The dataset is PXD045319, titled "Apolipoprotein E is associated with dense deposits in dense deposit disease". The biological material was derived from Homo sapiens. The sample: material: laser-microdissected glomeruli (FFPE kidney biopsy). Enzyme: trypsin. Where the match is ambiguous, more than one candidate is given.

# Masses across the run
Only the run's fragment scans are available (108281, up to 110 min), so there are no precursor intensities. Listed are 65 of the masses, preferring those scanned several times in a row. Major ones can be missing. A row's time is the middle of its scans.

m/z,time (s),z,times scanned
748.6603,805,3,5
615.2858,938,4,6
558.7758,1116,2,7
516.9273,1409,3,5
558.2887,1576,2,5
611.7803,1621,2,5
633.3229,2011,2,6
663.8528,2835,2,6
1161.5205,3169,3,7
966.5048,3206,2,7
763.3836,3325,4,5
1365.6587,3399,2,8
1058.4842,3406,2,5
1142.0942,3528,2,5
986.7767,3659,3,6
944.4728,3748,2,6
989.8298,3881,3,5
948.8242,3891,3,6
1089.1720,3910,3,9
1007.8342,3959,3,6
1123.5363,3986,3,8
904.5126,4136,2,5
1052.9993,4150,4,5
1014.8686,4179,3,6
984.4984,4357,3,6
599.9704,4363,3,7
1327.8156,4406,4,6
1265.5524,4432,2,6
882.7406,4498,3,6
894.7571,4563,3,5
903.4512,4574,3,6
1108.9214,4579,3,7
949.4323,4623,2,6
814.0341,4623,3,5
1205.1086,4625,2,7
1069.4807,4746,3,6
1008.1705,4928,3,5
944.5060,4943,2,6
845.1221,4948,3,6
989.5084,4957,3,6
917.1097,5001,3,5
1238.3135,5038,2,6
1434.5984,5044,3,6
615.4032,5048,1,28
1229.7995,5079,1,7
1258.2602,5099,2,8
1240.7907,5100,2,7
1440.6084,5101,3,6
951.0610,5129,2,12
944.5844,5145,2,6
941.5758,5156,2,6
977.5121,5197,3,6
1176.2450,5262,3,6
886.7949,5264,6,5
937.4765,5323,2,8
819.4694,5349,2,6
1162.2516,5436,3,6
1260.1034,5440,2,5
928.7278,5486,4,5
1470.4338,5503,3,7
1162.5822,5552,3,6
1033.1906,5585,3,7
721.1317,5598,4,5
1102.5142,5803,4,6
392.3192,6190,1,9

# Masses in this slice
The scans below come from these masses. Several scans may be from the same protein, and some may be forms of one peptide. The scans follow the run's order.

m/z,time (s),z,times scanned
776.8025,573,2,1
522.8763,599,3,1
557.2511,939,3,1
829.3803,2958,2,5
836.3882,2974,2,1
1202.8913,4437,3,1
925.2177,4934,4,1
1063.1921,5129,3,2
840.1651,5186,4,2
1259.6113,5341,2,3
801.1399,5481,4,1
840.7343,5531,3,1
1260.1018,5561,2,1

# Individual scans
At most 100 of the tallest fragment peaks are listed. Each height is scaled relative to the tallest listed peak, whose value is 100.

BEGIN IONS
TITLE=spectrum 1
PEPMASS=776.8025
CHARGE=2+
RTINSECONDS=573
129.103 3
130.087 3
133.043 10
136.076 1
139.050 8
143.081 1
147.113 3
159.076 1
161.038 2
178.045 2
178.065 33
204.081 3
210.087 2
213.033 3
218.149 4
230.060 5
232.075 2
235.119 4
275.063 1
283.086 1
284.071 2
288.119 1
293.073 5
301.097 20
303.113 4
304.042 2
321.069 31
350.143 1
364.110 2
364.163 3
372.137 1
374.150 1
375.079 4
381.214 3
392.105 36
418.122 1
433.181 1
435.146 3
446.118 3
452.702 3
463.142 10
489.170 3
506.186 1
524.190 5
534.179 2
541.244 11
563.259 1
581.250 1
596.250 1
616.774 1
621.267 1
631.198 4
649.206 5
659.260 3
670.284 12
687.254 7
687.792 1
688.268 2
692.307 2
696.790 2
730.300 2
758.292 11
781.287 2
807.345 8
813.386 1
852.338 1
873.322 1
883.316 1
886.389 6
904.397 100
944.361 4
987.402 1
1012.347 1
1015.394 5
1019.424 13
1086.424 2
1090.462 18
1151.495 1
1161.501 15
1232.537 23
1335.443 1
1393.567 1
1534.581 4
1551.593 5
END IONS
Peak annotations: 147.113 -> y1, 218.149 -> y2, 381.214 -> y3, 541.244 -> y4, 670.284 -> y5, 807.345 -> y6, 904.397 -> y7, 452.702 -> y7^2, 1019.424 -> y8, 1090.462 -> y9, 1161.501 -> y10, 581.250 -> y10^2, 1232.537 -> y11, 616.774 -> y11^2, 696.790 -> y12^2, 321.069 -> b2, 392.105 -> b3, 463.142 -> b4, 534.179 -> b5, 649.206 -> b6, 883.316 -> b8, 1335.443 -> b11, 129.103 -> y1-18, 130.087 -> y1-17, 886.389 -> y7-18, 688.268 -> y12-17^2, 631.198 -> b6-18, 133.043 -> a1, 293.073 -> a2, 364.110 -> a3, 435.146 -> a4, 506.186 -> a5, 143.081 -> int(AA), 204.081 -> int(C[+57.0215]A-28), 232.075 -> int(C[+57.0215]A), 235.119 -> int(PH), 303.113 -> int(C[+57.0215]AA), 350.143 -> int(DPH), 364.163 -> int(PHE), 374.150 -> int(C[+57.0215]AAA), 524.190 -> int(PHEC[+57.0215]), 687.254 -> int(PHEC[+57.0215]Y), 758.292 -> int(PHEC[+57.0215]YA), 136.076 -> immonium Y
ID: C[+57.0215]C[+57.0215]AAADPHEC[+57.0215]YAK
Est. probability: 99%
From: Albumin (ALB, P02768)

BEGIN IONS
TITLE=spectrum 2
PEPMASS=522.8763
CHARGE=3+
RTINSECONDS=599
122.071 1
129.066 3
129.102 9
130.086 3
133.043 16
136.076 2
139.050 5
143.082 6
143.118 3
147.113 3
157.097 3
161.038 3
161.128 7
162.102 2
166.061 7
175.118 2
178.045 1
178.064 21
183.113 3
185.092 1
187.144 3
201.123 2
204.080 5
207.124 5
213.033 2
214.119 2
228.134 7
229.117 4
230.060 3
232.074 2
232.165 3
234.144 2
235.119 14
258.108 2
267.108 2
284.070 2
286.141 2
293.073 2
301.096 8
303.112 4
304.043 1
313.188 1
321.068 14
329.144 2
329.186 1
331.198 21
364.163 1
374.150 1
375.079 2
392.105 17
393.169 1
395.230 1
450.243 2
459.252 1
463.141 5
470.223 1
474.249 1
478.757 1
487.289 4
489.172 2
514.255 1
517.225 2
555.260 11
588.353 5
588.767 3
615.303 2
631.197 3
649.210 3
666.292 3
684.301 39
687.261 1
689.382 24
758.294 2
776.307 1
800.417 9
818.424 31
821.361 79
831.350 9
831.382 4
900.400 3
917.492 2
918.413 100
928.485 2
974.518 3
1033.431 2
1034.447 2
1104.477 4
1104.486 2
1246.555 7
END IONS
Compared with scan 1, this peptide measures about 14.02 Da heavier. Recurring here: that scan's b2, b3, b4, b6 and y1. Shifted by that mass: that scan's y4 to 555.260, y5 to 684.301, y6 to 821.361, y7 to 918.413, y8 to 1033.431.
Peak annotations: 147.113 -> y1, 555.260 -> y4, 684.301 -> y5, 821.361 -> y6, 918.413 -> y7, 1033.431 -> y8, 517.225 -> y8^2, 1104.477 -> y9, 1246.555 -> y11, 321.068 -> b2, 392.105 -> b3, 463.141 -> b4, 649.210 -> b6, 129.102 -> y1-18, 130.086 -> y1-17, 201.123 -> y2-17, 666.292 -> y5-18, 900.400 -> y7-18, 631.197 -> b6-18, 133.043 -> a1, 293.073 -> a2, 143.082 -> int(AA), 204.080 -> int(C[+57.0215]A-28), 207.124 -> int(PH-28), 214.119 -> int(AAA), 232.074 -> int(C[+57.0215]A), 235.119 -> int(PH), 258.108 -> int(AAD), 267.108 -> int(HE), 303.112 -> int(C[+57.0215]AA), 329.144 -> int(AAAD), 364.163 -> int(PHE), 374.150 -> int(C[+57.0215]AAA), 136.076 -> immonium Y
ID: C[+57.0215]C[+57.0215]AAADPHEC[+71.0371]YAK
Est. probability: 75%
From: Albumin (ALB, P02768), if the peptide is right

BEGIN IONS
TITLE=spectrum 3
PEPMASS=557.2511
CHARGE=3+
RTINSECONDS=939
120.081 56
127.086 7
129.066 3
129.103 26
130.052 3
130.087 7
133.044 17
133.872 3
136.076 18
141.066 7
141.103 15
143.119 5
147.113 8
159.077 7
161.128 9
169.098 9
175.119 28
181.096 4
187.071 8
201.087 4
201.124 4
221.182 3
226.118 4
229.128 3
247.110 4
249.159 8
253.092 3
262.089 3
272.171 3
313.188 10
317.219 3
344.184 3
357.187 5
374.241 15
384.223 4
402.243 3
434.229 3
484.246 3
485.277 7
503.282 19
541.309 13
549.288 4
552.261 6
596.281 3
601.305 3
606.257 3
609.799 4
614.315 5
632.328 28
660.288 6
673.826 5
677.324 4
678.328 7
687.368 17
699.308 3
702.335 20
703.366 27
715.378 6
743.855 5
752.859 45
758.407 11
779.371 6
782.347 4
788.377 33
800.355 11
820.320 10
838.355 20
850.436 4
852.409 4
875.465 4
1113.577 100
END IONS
Peak annotations: 147.113 -> y1, 317.219 -> y2, 374.241 -> y3, 503.282 -> y4, 632.328 -> y5, 703.366 -> y6, 850.436 -> y7, 187.071 -> b2, 660.288 -> b6, 820.320 -> b7, 129.103 -> y1-18, 130.087 -> y1-17, 485.277 -> y4-18, 614.315 -> y5-18, 159.077 -> a2, 120.081 -> immonium F, 133.044 -> immonium C(cam), 143.119 -> immonium K(ac)
ID: ADDKETC[+57.0215]FAEEGK[+42.0106]K
Est. probability: 90%
From: Albumin (ALB, P02768)

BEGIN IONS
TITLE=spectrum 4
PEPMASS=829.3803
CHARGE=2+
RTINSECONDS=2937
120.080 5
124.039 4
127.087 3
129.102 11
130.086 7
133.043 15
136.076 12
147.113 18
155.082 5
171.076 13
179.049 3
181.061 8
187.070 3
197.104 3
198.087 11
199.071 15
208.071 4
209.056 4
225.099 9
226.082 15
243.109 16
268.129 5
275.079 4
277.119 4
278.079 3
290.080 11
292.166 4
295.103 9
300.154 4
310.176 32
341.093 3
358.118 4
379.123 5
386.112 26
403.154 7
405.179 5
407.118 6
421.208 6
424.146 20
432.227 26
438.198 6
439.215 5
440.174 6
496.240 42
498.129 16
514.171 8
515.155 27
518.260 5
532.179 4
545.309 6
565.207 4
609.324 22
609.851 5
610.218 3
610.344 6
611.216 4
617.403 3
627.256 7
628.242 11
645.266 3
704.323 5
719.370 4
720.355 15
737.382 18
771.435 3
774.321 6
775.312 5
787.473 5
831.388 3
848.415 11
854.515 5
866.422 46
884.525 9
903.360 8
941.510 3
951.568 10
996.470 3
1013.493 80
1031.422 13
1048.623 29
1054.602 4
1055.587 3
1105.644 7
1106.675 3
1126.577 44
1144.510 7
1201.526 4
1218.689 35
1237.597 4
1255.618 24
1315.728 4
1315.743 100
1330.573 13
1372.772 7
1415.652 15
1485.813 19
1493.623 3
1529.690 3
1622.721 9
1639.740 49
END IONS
Peak annotations: 147.113 -> y1, 310.176 -> y2, 439.215 -> y3, 496.240 -> y4, 609.324 -> y5, 737.382 -> y6, 866.422 -> y7, 1013.493 -> y8, 1126.577 -> y9, 1255.618 -> y10, 1415.652 -> y11, 1529.690 -> y12, 243.109 -> b2, 532.179 -> b4, 645.266 -> b5, 129.102 -> y1-18, 130.086 -> y1-17, 292.166 -> y2-18, 421.208 -> y3-18, 719.370 -> y6-18, 720.355 -> y6-17, 848.415 -> y7-18, 996.470 -> y8-17, 225.099 -> b2-18, 226.082 -> b2-17, 386.112 -> b3-17, 514.171 -> b4-18, 515.155 -> b4-17, 627.256 -> b5-18, 628.242 -> b5-17, 774.321 -> b6-18, 775.312 -> b6-17, 903.360 -> b7-18, 1031.422 -> b8-18, 1144.510 -> b9-18, 1201.526 -> b10-18, 1330.573 -> b11-18, 1493.623 -> b12-18, 187.070 -> int(GE), 275.079 -> int(NC[+57.0215]), 277.119 -> int(FE), 290.080 -> int(C[+57.0215]E), 300.154 -> int(LGE), 405.179 -> int(FEQ), 518.260 -> int(LFEQ), 120.080 -> immonium F, 133.043 -> immonium C(cam), 136.076 -> immonium Y
ID: QNC[+57.0215]ELFEQLGEYK
Est. probability: 99%
From: Albumin (ALB, P02768)

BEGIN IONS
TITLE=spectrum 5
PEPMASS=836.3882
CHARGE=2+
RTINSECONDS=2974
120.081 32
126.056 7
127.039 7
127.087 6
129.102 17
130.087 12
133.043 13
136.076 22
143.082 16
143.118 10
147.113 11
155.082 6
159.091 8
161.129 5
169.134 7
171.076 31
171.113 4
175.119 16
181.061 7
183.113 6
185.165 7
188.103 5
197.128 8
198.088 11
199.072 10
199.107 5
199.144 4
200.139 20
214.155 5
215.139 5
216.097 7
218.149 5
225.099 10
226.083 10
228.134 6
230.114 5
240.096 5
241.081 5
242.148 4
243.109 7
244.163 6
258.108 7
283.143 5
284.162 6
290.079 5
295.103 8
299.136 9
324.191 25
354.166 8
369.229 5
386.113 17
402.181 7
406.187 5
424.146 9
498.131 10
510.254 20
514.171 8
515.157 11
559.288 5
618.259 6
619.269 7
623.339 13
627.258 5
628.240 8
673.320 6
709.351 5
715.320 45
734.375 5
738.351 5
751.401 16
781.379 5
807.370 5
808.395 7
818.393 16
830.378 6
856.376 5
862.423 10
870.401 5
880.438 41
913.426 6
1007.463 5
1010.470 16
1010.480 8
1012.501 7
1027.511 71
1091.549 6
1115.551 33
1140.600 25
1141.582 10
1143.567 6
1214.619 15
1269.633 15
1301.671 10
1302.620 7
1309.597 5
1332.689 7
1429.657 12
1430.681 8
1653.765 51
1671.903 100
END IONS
Peak annotations: 161.129 -> y1, 324.191 -> y2, 510.254 -> y4, 623.339 -> y5, 751.401 -> y6, 880.438 -> y7, 1027.511 -> y8, 1140.600 -> y9, 1269.633 -> y10, 1429.657 -> y11, 243.109 -> b2, 143.118 -> y1-18, 734.375 -> y6-17, 862.423 -> y7-18, 1010.480 -> y8-17, 225.099 -> b2-18, 226.083 -> b2-17, 386.113 -> b3-17, 514.171 -> b4-18, 515.157 -> b4-17, 627.258 -> b5-18, 628.240 -> b5-17, 120.081 -> immonium F, 133.043 -> immonium C(cam), 136.076 -> immonium Y
ID: QNC[+57.0215]ELFEQLGEYK[+14.0157]
Est. probability: 30%
Runners-up: QNC[+57.0215]ELFEQLGE[+14.0157]YK (confidence 20%)
Too few site-determining ions to place the modification firmly.
From: Albumin (ALB, P02768), if the peptide is right

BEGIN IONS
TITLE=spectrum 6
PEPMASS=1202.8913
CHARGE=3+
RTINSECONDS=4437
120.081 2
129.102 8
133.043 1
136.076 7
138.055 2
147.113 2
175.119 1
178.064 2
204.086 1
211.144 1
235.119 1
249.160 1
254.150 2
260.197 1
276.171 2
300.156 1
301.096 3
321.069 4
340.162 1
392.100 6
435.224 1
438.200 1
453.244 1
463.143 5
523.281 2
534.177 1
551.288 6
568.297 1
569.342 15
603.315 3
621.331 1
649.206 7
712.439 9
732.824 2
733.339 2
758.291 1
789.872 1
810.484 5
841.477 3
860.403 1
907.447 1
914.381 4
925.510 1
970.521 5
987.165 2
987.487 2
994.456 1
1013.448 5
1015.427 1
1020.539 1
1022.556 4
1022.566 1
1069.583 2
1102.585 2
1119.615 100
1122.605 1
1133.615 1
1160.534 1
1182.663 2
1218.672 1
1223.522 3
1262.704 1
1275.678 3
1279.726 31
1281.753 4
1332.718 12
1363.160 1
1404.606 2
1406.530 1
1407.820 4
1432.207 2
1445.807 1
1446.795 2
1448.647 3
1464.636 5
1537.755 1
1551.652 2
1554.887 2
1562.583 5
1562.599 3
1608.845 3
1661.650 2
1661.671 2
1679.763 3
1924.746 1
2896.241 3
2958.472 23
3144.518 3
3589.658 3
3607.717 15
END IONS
Against scan 1, this peptide measures about 2054.06 Da heavier. Shared peaks include scan 1's b2, b4, b5, b6 and y1. Moved by the same mass: scan 1's y7 to 2958.472 (y24 here), y9 to 3144.518 (y26 here).
Peak annotations: 147.113 -> y1, 260.197 -> y2, 712.439 -> y6, 841.477 -> y7, 970.521 -> y8, 1069.583 -> y9, 1182.663 -> y10, 1279.726 -> y11, 1407.820 -> y12, 1554.887 -> y13, 2958.472 -> y24, 3144.518 -> y26, 321.069 -> b2, 463.143 -> b4, 534.177 -> b5, 649.206 -> b6, 1562.583 -> b13, 1661.650 -> b14, 129.102 -> y1-18, 1262.704 -> y11-17, 133.043 -> a1, 340.162 -> int(PQN), 453.244 -> int(PQNL), 568.297 -> int(PLVEE), 758.291 -> int(PHEC[+57.0215]YA), 120.081 -> immonium F, 136.076 -> immonium Y
ID: C[+57.0215]C[+57.0215]AAADPHEC[+57.0215]YAK[+27.9949]VFDEFKPLVEEPQNLIK
Est. probability: 80%
From: Albumin (ALB, P02768), if the peptide is right

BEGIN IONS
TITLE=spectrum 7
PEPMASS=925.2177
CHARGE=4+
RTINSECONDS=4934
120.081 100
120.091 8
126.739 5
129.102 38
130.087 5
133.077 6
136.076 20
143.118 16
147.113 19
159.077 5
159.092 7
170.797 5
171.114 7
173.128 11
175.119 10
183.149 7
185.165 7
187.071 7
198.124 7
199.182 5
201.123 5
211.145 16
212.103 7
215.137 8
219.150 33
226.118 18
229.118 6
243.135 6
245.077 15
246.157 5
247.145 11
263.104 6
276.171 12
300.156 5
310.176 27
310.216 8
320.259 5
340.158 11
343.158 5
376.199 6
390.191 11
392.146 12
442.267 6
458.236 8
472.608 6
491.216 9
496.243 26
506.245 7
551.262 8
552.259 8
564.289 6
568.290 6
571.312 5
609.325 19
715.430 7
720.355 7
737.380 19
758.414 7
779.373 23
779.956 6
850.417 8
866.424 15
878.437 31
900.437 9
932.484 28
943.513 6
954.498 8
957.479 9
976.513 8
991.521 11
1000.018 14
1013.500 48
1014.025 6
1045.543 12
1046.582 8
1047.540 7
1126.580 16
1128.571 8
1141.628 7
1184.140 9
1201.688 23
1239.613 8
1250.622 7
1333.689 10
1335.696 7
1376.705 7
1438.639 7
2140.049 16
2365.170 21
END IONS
Peak annotations: 147.113 -> y1, 310.176 -> y2, 496.243 -> y4, 609.325 -> y5, 737.380 -> y6, 866.424 -> y7, 1013.500 -> y8, 1126.580 -> y9, 900.437 -> y14^2, 2140.049 -> y17, 2365.170 -> y19, 247.145 -> b2, 491.216 -> b4, 976.513 -> b8, 1333.689 -> b11, 129.102 -> y1-18, 130.087 -> y1-17, 720.355 -> y6-17, 219.150 -> a2, 143.118 -> int(LG-28), 159.077 -> int(GE-28), 171.114 -> int(LG), 183.149 -> int(PL-28), 187.071 -> int(GE), 198.124 -> int(PQ-28), 201.123 -> int(VE-28), 211.145 -> int(PL), 226.118 -> int(PQ), 229.118 -> int(VE), 243.135 -> int(EL), 245.077 -> int(DE), 263.104 -> int(FD), 276.171 -> int(FK), 300.156 -> int(LGE), 392.146 -> int(FDE), 120.081 -> immonium F, 136.076 -> immonium Y
ID: VFDEFKPLVEEPQNLIK[+14.0157]QNC[+57.0215]ELFEQLGEYK
Est. probability: 30%
Runners-up: VFDEFKPLVEEPQNLIKQNC[+57.0215]E[+14.0157]LFEQLGEYK (confidence 10%)
Too few site-determining ions to place the modification firmly.
From: Albumin (ALB, P02768), if the peptide is right

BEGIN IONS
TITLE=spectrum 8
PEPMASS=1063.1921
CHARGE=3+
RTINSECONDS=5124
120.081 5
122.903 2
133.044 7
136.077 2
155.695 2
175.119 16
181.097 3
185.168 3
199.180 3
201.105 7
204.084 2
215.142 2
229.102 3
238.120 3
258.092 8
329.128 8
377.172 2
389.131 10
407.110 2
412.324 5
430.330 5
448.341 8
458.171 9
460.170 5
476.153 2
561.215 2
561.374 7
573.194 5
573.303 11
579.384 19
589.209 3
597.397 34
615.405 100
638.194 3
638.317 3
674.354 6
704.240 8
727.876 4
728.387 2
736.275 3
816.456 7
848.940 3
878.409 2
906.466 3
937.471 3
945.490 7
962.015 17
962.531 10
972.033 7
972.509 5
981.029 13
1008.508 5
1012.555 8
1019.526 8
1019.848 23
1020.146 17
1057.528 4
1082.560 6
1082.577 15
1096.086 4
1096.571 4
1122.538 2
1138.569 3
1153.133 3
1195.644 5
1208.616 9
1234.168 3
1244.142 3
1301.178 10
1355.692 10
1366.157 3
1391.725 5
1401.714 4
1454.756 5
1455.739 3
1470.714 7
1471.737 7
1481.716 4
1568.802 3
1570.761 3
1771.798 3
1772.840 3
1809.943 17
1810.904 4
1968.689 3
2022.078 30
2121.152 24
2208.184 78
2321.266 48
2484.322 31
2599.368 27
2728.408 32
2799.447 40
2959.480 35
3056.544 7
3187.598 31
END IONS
Peak annotations: 175.119 -> y1, 377.172 -> y3, 573.303 -> y5, 674.354 -> y6, 816.456 -> y7, 945.490 -> y8, 1082.560 -> y9, 1195.644 -> y10, 1454.756 -> y12, 727.876 -> y12^2, 1809.943 -> y15, 962.015 -> y16^2, 2022.078 -> y17, 2121.152 -> y18, 2208.184 -> y19, 2321.266 -> y20, 2484.322 -> y21, 2599.368 -> y22, 2728.408 -> y23, 2799.447 -> y24, 2959.480 -> y25, 3056.544 -> y26, 229.102 -> b2, 389.131 -> b3, 460.170 -> b4, 589.209 -> b5, 704.240 -> b6, 1096.086 -> y19-17^2, 1234.168 -> y21-17^2, 1355.692 -> y23-18^2, 1391.725 -> y24-17^2, 1471.737 -> y25-17^2, 201.105 -> a2, 561.215 -> a5, 1057.528 -> prec-17^3, 258.092 -> int(PC[+57.0215]), 329.128 -> int(PC[+57.0215]A), 458.171 -> int(PC[+57.0215]AE), 133.044 -> immonium C(cam), 136.077 -> immonium Y
ID: MPC[+57.0215]AEDYLSVVLNQLC[+57.0215]VLHEK[+14.0157]TPVSDR
Est. probability: 90%
From: Albumin (ALB, P02768)

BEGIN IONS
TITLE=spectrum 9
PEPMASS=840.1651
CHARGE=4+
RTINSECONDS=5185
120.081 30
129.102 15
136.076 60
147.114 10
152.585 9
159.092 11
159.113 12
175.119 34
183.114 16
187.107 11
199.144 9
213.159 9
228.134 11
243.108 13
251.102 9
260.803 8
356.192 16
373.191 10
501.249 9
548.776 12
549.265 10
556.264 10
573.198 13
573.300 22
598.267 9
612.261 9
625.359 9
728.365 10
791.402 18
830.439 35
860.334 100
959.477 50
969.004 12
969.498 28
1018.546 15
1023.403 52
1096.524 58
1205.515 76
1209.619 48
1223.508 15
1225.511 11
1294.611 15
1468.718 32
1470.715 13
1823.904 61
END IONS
Peak annotations: 175.119 -> y1, 573.300 -> y5, 830.439 -> y7, 959.477 -> y8, 1096.524 -> y9, 548.776 -> y9^2, 1209.619 -> y10, 1468.718 -> y12, 791.402 -> y13^2, 1823.904 -> y15, 969.004 -> y16^2, 1018.546 -> y17^2, 860.334 -> b7, 1023.403 -> b8, 1223.508 -> b10, 612.261 -> b10^2, 556.264 -> y5-17, 598.267 -> b5-18, 1205.515 -> b10-18, 159.113 -> int(SV-28), 187.107 -> int(SV), 199.144 -> int(VV), 213.159 -> int(VL), 228.134 -> int(LN), 243.108 -> int(NQ), 356.192 -> int(LNQ), 373.191 -> int(LC[+57.0215]V), 501.249 -> int(QLC[+57.0215]V), 573.198 -> int(PC[+57.0215]AED), 136.076 -> immonium Y
ID: RMPC[+57.0215]AEDYLSVVLNQLC[+57.0215]VLHEK[+27.9949]TPVSDR
Est. probability: 85%
From: Albumin (ALB, P02768)

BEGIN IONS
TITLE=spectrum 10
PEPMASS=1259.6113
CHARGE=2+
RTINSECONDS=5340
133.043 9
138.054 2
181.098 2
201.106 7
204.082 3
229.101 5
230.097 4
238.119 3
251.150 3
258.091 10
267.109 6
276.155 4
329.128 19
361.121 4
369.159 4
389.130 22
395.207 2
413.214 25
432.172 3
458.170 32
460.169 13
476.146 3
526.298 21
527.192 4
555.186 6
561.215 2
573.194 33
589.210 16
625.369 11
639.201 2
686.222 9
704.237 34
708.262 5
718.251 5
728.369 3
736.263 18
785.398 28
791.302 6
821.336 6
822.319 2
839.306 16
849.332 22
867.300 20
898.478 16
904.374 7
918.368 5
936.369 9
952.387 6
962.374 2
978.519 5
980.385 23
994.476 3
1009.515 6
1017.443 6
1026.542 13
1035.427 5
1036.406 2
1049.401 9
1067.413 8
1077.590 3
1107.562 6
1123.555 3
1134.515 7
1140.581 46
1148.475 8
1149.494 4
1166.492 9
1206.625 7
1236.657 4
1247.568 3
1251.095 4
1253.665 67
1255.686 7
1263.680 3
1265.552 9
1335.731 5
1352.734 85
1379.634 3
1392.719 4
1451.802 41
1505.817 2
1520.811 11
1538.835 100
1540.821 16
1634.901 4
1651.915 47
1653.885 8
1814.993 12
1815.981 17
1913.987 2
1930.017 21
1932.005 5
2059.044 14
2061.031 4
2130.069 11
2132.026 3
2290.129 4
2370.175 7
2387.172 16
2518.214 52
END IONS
Relative to scan 8, this peptide measures about 669.35 Da lighter. Recurring here: that scan's b2, b3, b4, b5 and b6. Moved by the same mass: that scan's y9 to 413.214 (y3 here), y10 to 526.298 (y4 here), y12 to 785.398 (y6 here), y15 to 1140.581 (y9 here), y17 to 1352.734 (y11 here).
Peak annotations: 276.155 -> y2, 413.214 -> y3, 526.298 -> y4, 625.369 -> y5, 785.398 -> y6, 898.478 -> y7, 1026.542 -> y8, 1140.581 -> y9, 1253.665 -> y10, 1352.734 -> y11, 1451.802 -> y12, 1538.835 -> y13, 1651.915 -> y14, 1814.993 -> y15, 1930.017 -> y16, 2059.044 -> y17, 2130.069 -> y18, 2290.129 -> y19, 2387.172 -> y20, 229.101 -> b2, 389.130 -> b3, 460.169 -> b4, 589.210 -> b5, 704.237 -> b6, 867.300 -> b7, 980.385 -> b8, 1067.413 -> b9, 1166.492 -> b10, 1265.552 -> b11, 395.207 -> y3-18, 1009.515 -> y8-17, 1123.555 -> y9-17, 1520.811 -> y13-18, 1634.901 -> y14-17, 686.222 -> b6-18, 962.374 -> b8-18, 1049.401 -> b9-18, 1148.475 -> b10-18, 201.106 -> a2, 432.172 -> a4, 561.215 -> a5, 839.306 -> a7, 952.387 -> a8, 1251.095 -> prec-17^2, 2518.214 -> prec, 230.097 -> int(PC[+57.0215]-28), 251.150 -> int(LH), 258.091 -> int(PC[+57.0215]), 267.109 -> int(HE), 329.128 -> int(PC[+57.0215]A), 458.170 -> int(PC[+57.0215]AE), 476.146 -> int(C[+57.0215]AED), 573.194 -> int(PC[+57.0215]AED), 736.263 -> int(PC[+57.0215]AEDY), 133.043 -> immonium C(cam), 1815.981 -> y15 isotope
ID: MPC[+57.0215]AEDYLSVVLNQLC[+57.0215]VLHEK
Est. probability: 99%
From: Albumin (ALB, P02768)

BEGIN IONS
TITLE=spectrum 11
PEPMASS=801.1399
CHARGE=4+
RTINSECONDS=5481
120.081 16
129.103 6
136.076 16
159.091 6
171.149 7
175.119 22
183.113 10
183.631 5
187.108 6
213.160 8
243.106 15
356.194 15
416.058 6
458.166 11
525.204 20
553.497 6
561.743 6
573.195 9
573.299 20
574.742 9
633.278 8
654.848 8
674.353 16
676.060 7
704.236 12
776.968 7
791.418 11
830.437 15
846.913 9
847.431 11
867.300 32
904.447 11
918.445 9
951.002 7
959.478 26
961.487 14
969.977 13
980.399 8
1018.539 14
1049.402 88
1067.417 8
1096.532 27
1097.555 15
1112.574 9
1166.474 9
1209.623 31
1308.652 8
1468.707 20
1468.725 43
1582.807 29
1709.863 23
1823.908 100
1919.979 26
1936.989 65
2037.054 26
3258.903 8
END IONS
Relative to scan 9, the neutral mass is about 156.10 Da lighter. The peaks in common include that scan's y5, y7, y8, y9, y10, y12, y15 and y17^2. Shifted by that mass: scan 9's b7 to 704.236 (b6 here), b8 to 867.300 (b7 here), b10 to 1067.417 (b9 here).
Peak annotations: 175.119 -> y1, 573.299 -> y5, 674.353 -> y6, 830.437 -> y7, 959.478 -> y8, 1096.532 -> y9, 1209.623 -> y10, 654.848 -> y11^2, 1468.725 -> y12, 1709.863 -> y14, 1823.908 -> y15, 1936.989 -> y16, 1018.539 -> y17^2, 704.236 -> b6, 867.300 -> b7, 1067.417 -> b9, 1919.979 -> y16-17, 1049.402 -> b9-18, 187.108 -> int(SV), 213.160 -> int(VL), 243.106 -> int(NQ), 356.194 -> int(LNQ), 573.195 -> int(PC[+57.0215]AED), 136.076 -> immonium Y
ID: MPC[+57.0215]AEDYLSVVLNQLC[+57.0215]VLHEK[+27.9949]TPVSDR
Est. probability: 90%
From: Albumin (ALB, P02768)

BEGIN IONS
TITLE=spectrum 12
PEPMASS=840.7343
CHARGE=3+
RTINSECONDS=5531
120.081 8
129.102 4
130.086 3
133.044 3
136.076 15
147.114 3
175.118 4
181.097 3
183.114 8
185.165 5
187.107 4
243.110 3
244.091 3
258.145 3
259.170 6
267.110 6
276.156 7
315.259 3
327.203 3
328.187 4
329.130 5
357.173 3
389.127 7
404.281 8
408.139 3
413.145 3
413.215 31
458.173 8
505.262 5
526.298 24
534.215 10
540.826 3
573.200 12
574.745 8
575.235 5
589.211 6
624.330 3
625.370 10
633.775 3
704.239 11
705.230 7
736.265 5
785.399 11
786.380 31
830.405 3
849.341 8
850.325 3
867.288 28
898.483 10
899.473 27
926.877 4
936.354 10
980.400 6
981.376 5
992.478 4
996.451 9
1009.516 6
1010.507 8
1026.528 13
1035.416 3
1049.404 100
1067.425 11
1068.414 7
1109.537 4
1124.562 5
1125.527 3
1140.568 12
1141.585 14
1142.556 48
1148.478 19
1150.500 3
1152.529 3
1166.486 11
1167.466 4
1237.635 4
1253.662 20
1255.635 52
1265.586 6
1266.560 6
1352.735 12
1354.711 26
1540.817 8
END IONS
Relative to scan 10, the neutral mass is about 1.97 Da heavier. The peaks in common include scan 10's b9, b10, y2, y3, y4, y5, y6 and y7. Shifted by that mass: that scan's y9 to 1142.556, y10 to 1255.635, y11 to 1354.711, y13 to 1540.817.
Peak annotations: 147.114 -> y1, 276.156 -> y2, 413.215 -> y3, 526.298 -> y4, 625.370 -> y5, 785.399 -> y6, 898.483 -> y7, 1142.556 -> y9, 1255.635 -> y10, 1354.711 -> y11, 1540.817 -> y13, 389.127 -> b3, 589.211 -> b5, 704.239 -> b6, 980.400 -> b8, 1067.425 -> b9, 1166.486 -> b10, 129.102 -> y1-18, 130.086 -> y1-17, 258.145 -> y2-18, 1009.516 -> y8-18, 1010.507 -> y8-17, 505.262 -> y8-18^2, 1125.527 -> y9-17, 1237.635 -> y10-18, 1049.404 -> b9-18, 1148.478 -> b10-18, 187.107 -> int(SV), 267.110 -> int(HE), 328.187 -> int(VLN[+0.9840]), 329.130 -> int(PC[+57.0215]A), 408.139 -> int(EDY), 458.173 -> int(PC[+57.0215]AE), 573.200 -> int(PC[+57.0215]AED), 736.265 -> int(PC[+57.0215]AEDY), 133.044 -> immonium C(cam), 136.076 -> immonium Y
ID: MPC[+57.0215]AEDYLSVVLN[+0.9840]Q[+0.9840]LC[+57.0215]VLHEK
Est. probability: 95%
From: Albumin (ALB, P02768)

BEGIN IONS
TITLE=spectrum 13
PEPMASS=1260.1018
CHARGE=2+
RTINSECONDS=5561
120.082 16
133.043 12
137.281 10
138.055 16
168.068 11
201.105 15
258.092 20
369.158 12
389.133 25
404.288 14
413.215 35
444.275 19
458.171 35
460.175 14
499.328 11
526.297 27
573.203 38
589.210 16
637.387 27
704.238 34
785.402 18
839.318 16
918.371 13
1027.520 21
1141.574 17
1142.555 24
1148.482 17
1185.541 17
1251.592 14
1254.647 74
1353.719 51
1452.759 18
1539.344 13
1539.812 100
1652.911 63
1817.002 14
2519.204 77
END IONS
Compared with scan 12, this peptide measures about 0.99 Da lighter. Recurring here: that scan's b3, b5, b6, y3, y4 and y6. Moved by the same mass: scan 12's y9 to 1141.574, y10 to 1254.647, y11 to 1353.719, y13 to 1539.812.
Peak annotations: 413.215 -> y3, 526.297 -> y4, 785.402 -> y6, 1027.520 -> y8, 1141.574 -> y9, 1254.647 -> y10, 1353.719 -> y11, 1452.759 -> y12, 1539.812 -> y13, 1652.911 -> y14, 389.133 -> b3, 460.175 -> b4, 589.210 -> b5, 704.238 -> b6, 1148.482 -> b10-18, 201.105 -> a2, 1251.592 -> prec-17^2, 2519.204 -> prec, 258.092 -> int(PC[+57.0215]), 458.171 -> int(PC[+57.0215]AE), 133.043 -> immonium C(cam)
ID: MPC[+57.0215]AEDYLSVVLNQ[+0.9840]LC[+57.0215]VLHEK
Est. probability: 85%
Runners-up: MPC[+57.0215]AEDYLSVVLN[+0.9840]QLC[+57.0215]VLHEK (confidence 10%)
Too few site-determining ions to place the modification firmly.
From: Albumin (ALB, P02768)

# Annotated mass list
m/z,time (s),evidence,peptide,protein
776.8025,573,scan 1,C[+57.0215]C[+57.0215]AAADPHEC[+57.0215]YAK,ALB
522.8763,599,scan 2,C[+57.0215]C[+57.0215]AAADPHEC[+71.0371]YAK (uncertain),"ALB, if the peptide is right"
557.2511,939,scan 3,ADDKETC[+57.0215]FAEEGK[+42.0106]K,ALB
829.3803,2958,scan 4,QNC[+57.0215]ELFEQLGEYK,ALB
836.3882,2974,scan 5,QNC[+57.0215]ELFEQLGEYK[+14.0157] (only a guess),"ALB, if the peptide is right"
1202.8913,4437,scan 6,C[+57.0215]C[+57.0215]AAADPHEC[+57.0215]YAK[+27.9949]VFDEFKPLVEEPQNLIK (uncertain),"ALB, if the peptide is right"
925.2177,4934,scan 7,VFDEFKPLVEEPQNLIK[+14.0157]QNC[+57.0215]ELFEQLGEYK (only a guess),"ALB, if the peptide is right"
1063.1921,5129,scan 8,MPC[+57.0215]AEDYLSVVLNQLC[+57.0215]VLHEK[+14.0157]TPVSDR,ALB
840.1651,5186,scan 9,RMPC[+57.0215]AEDYLSVVLNQLC[+57.0215]VLHEK[+27.9949]TPVSDR,ALB
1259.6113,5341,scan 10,MPC[+57.0215]AEDYLSVVLNQLC[+57.0215]VLHEK,ALB
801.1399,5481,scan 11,MPC[+57.0215]AEDYLSVVLNQLC[+57.0215]VLHEK[+27.9949]TPVSDR,ALB
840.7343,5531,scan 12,MPC[+57.0215]AEDYLSVVLN[+0.9840]Q[+0.9840]LC[+57.0215]VLHEK,ALB
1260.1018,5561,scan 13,MPC[+57.0215]AEDYLSVVLNQ[+0.9840]LC[+57.0215]VLHEK (site uncertain),ALB

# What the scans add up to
- Scans 1, 3, 4, 8, 9, 10, 11, 12 and 13: 6 peptides of Albumin (ALB, P02768). These scans cover residues 384-396, 414-426, 469-496 and 585-598 of its 609 residues. Scans 2, 5, 6 and 7 may belong here too.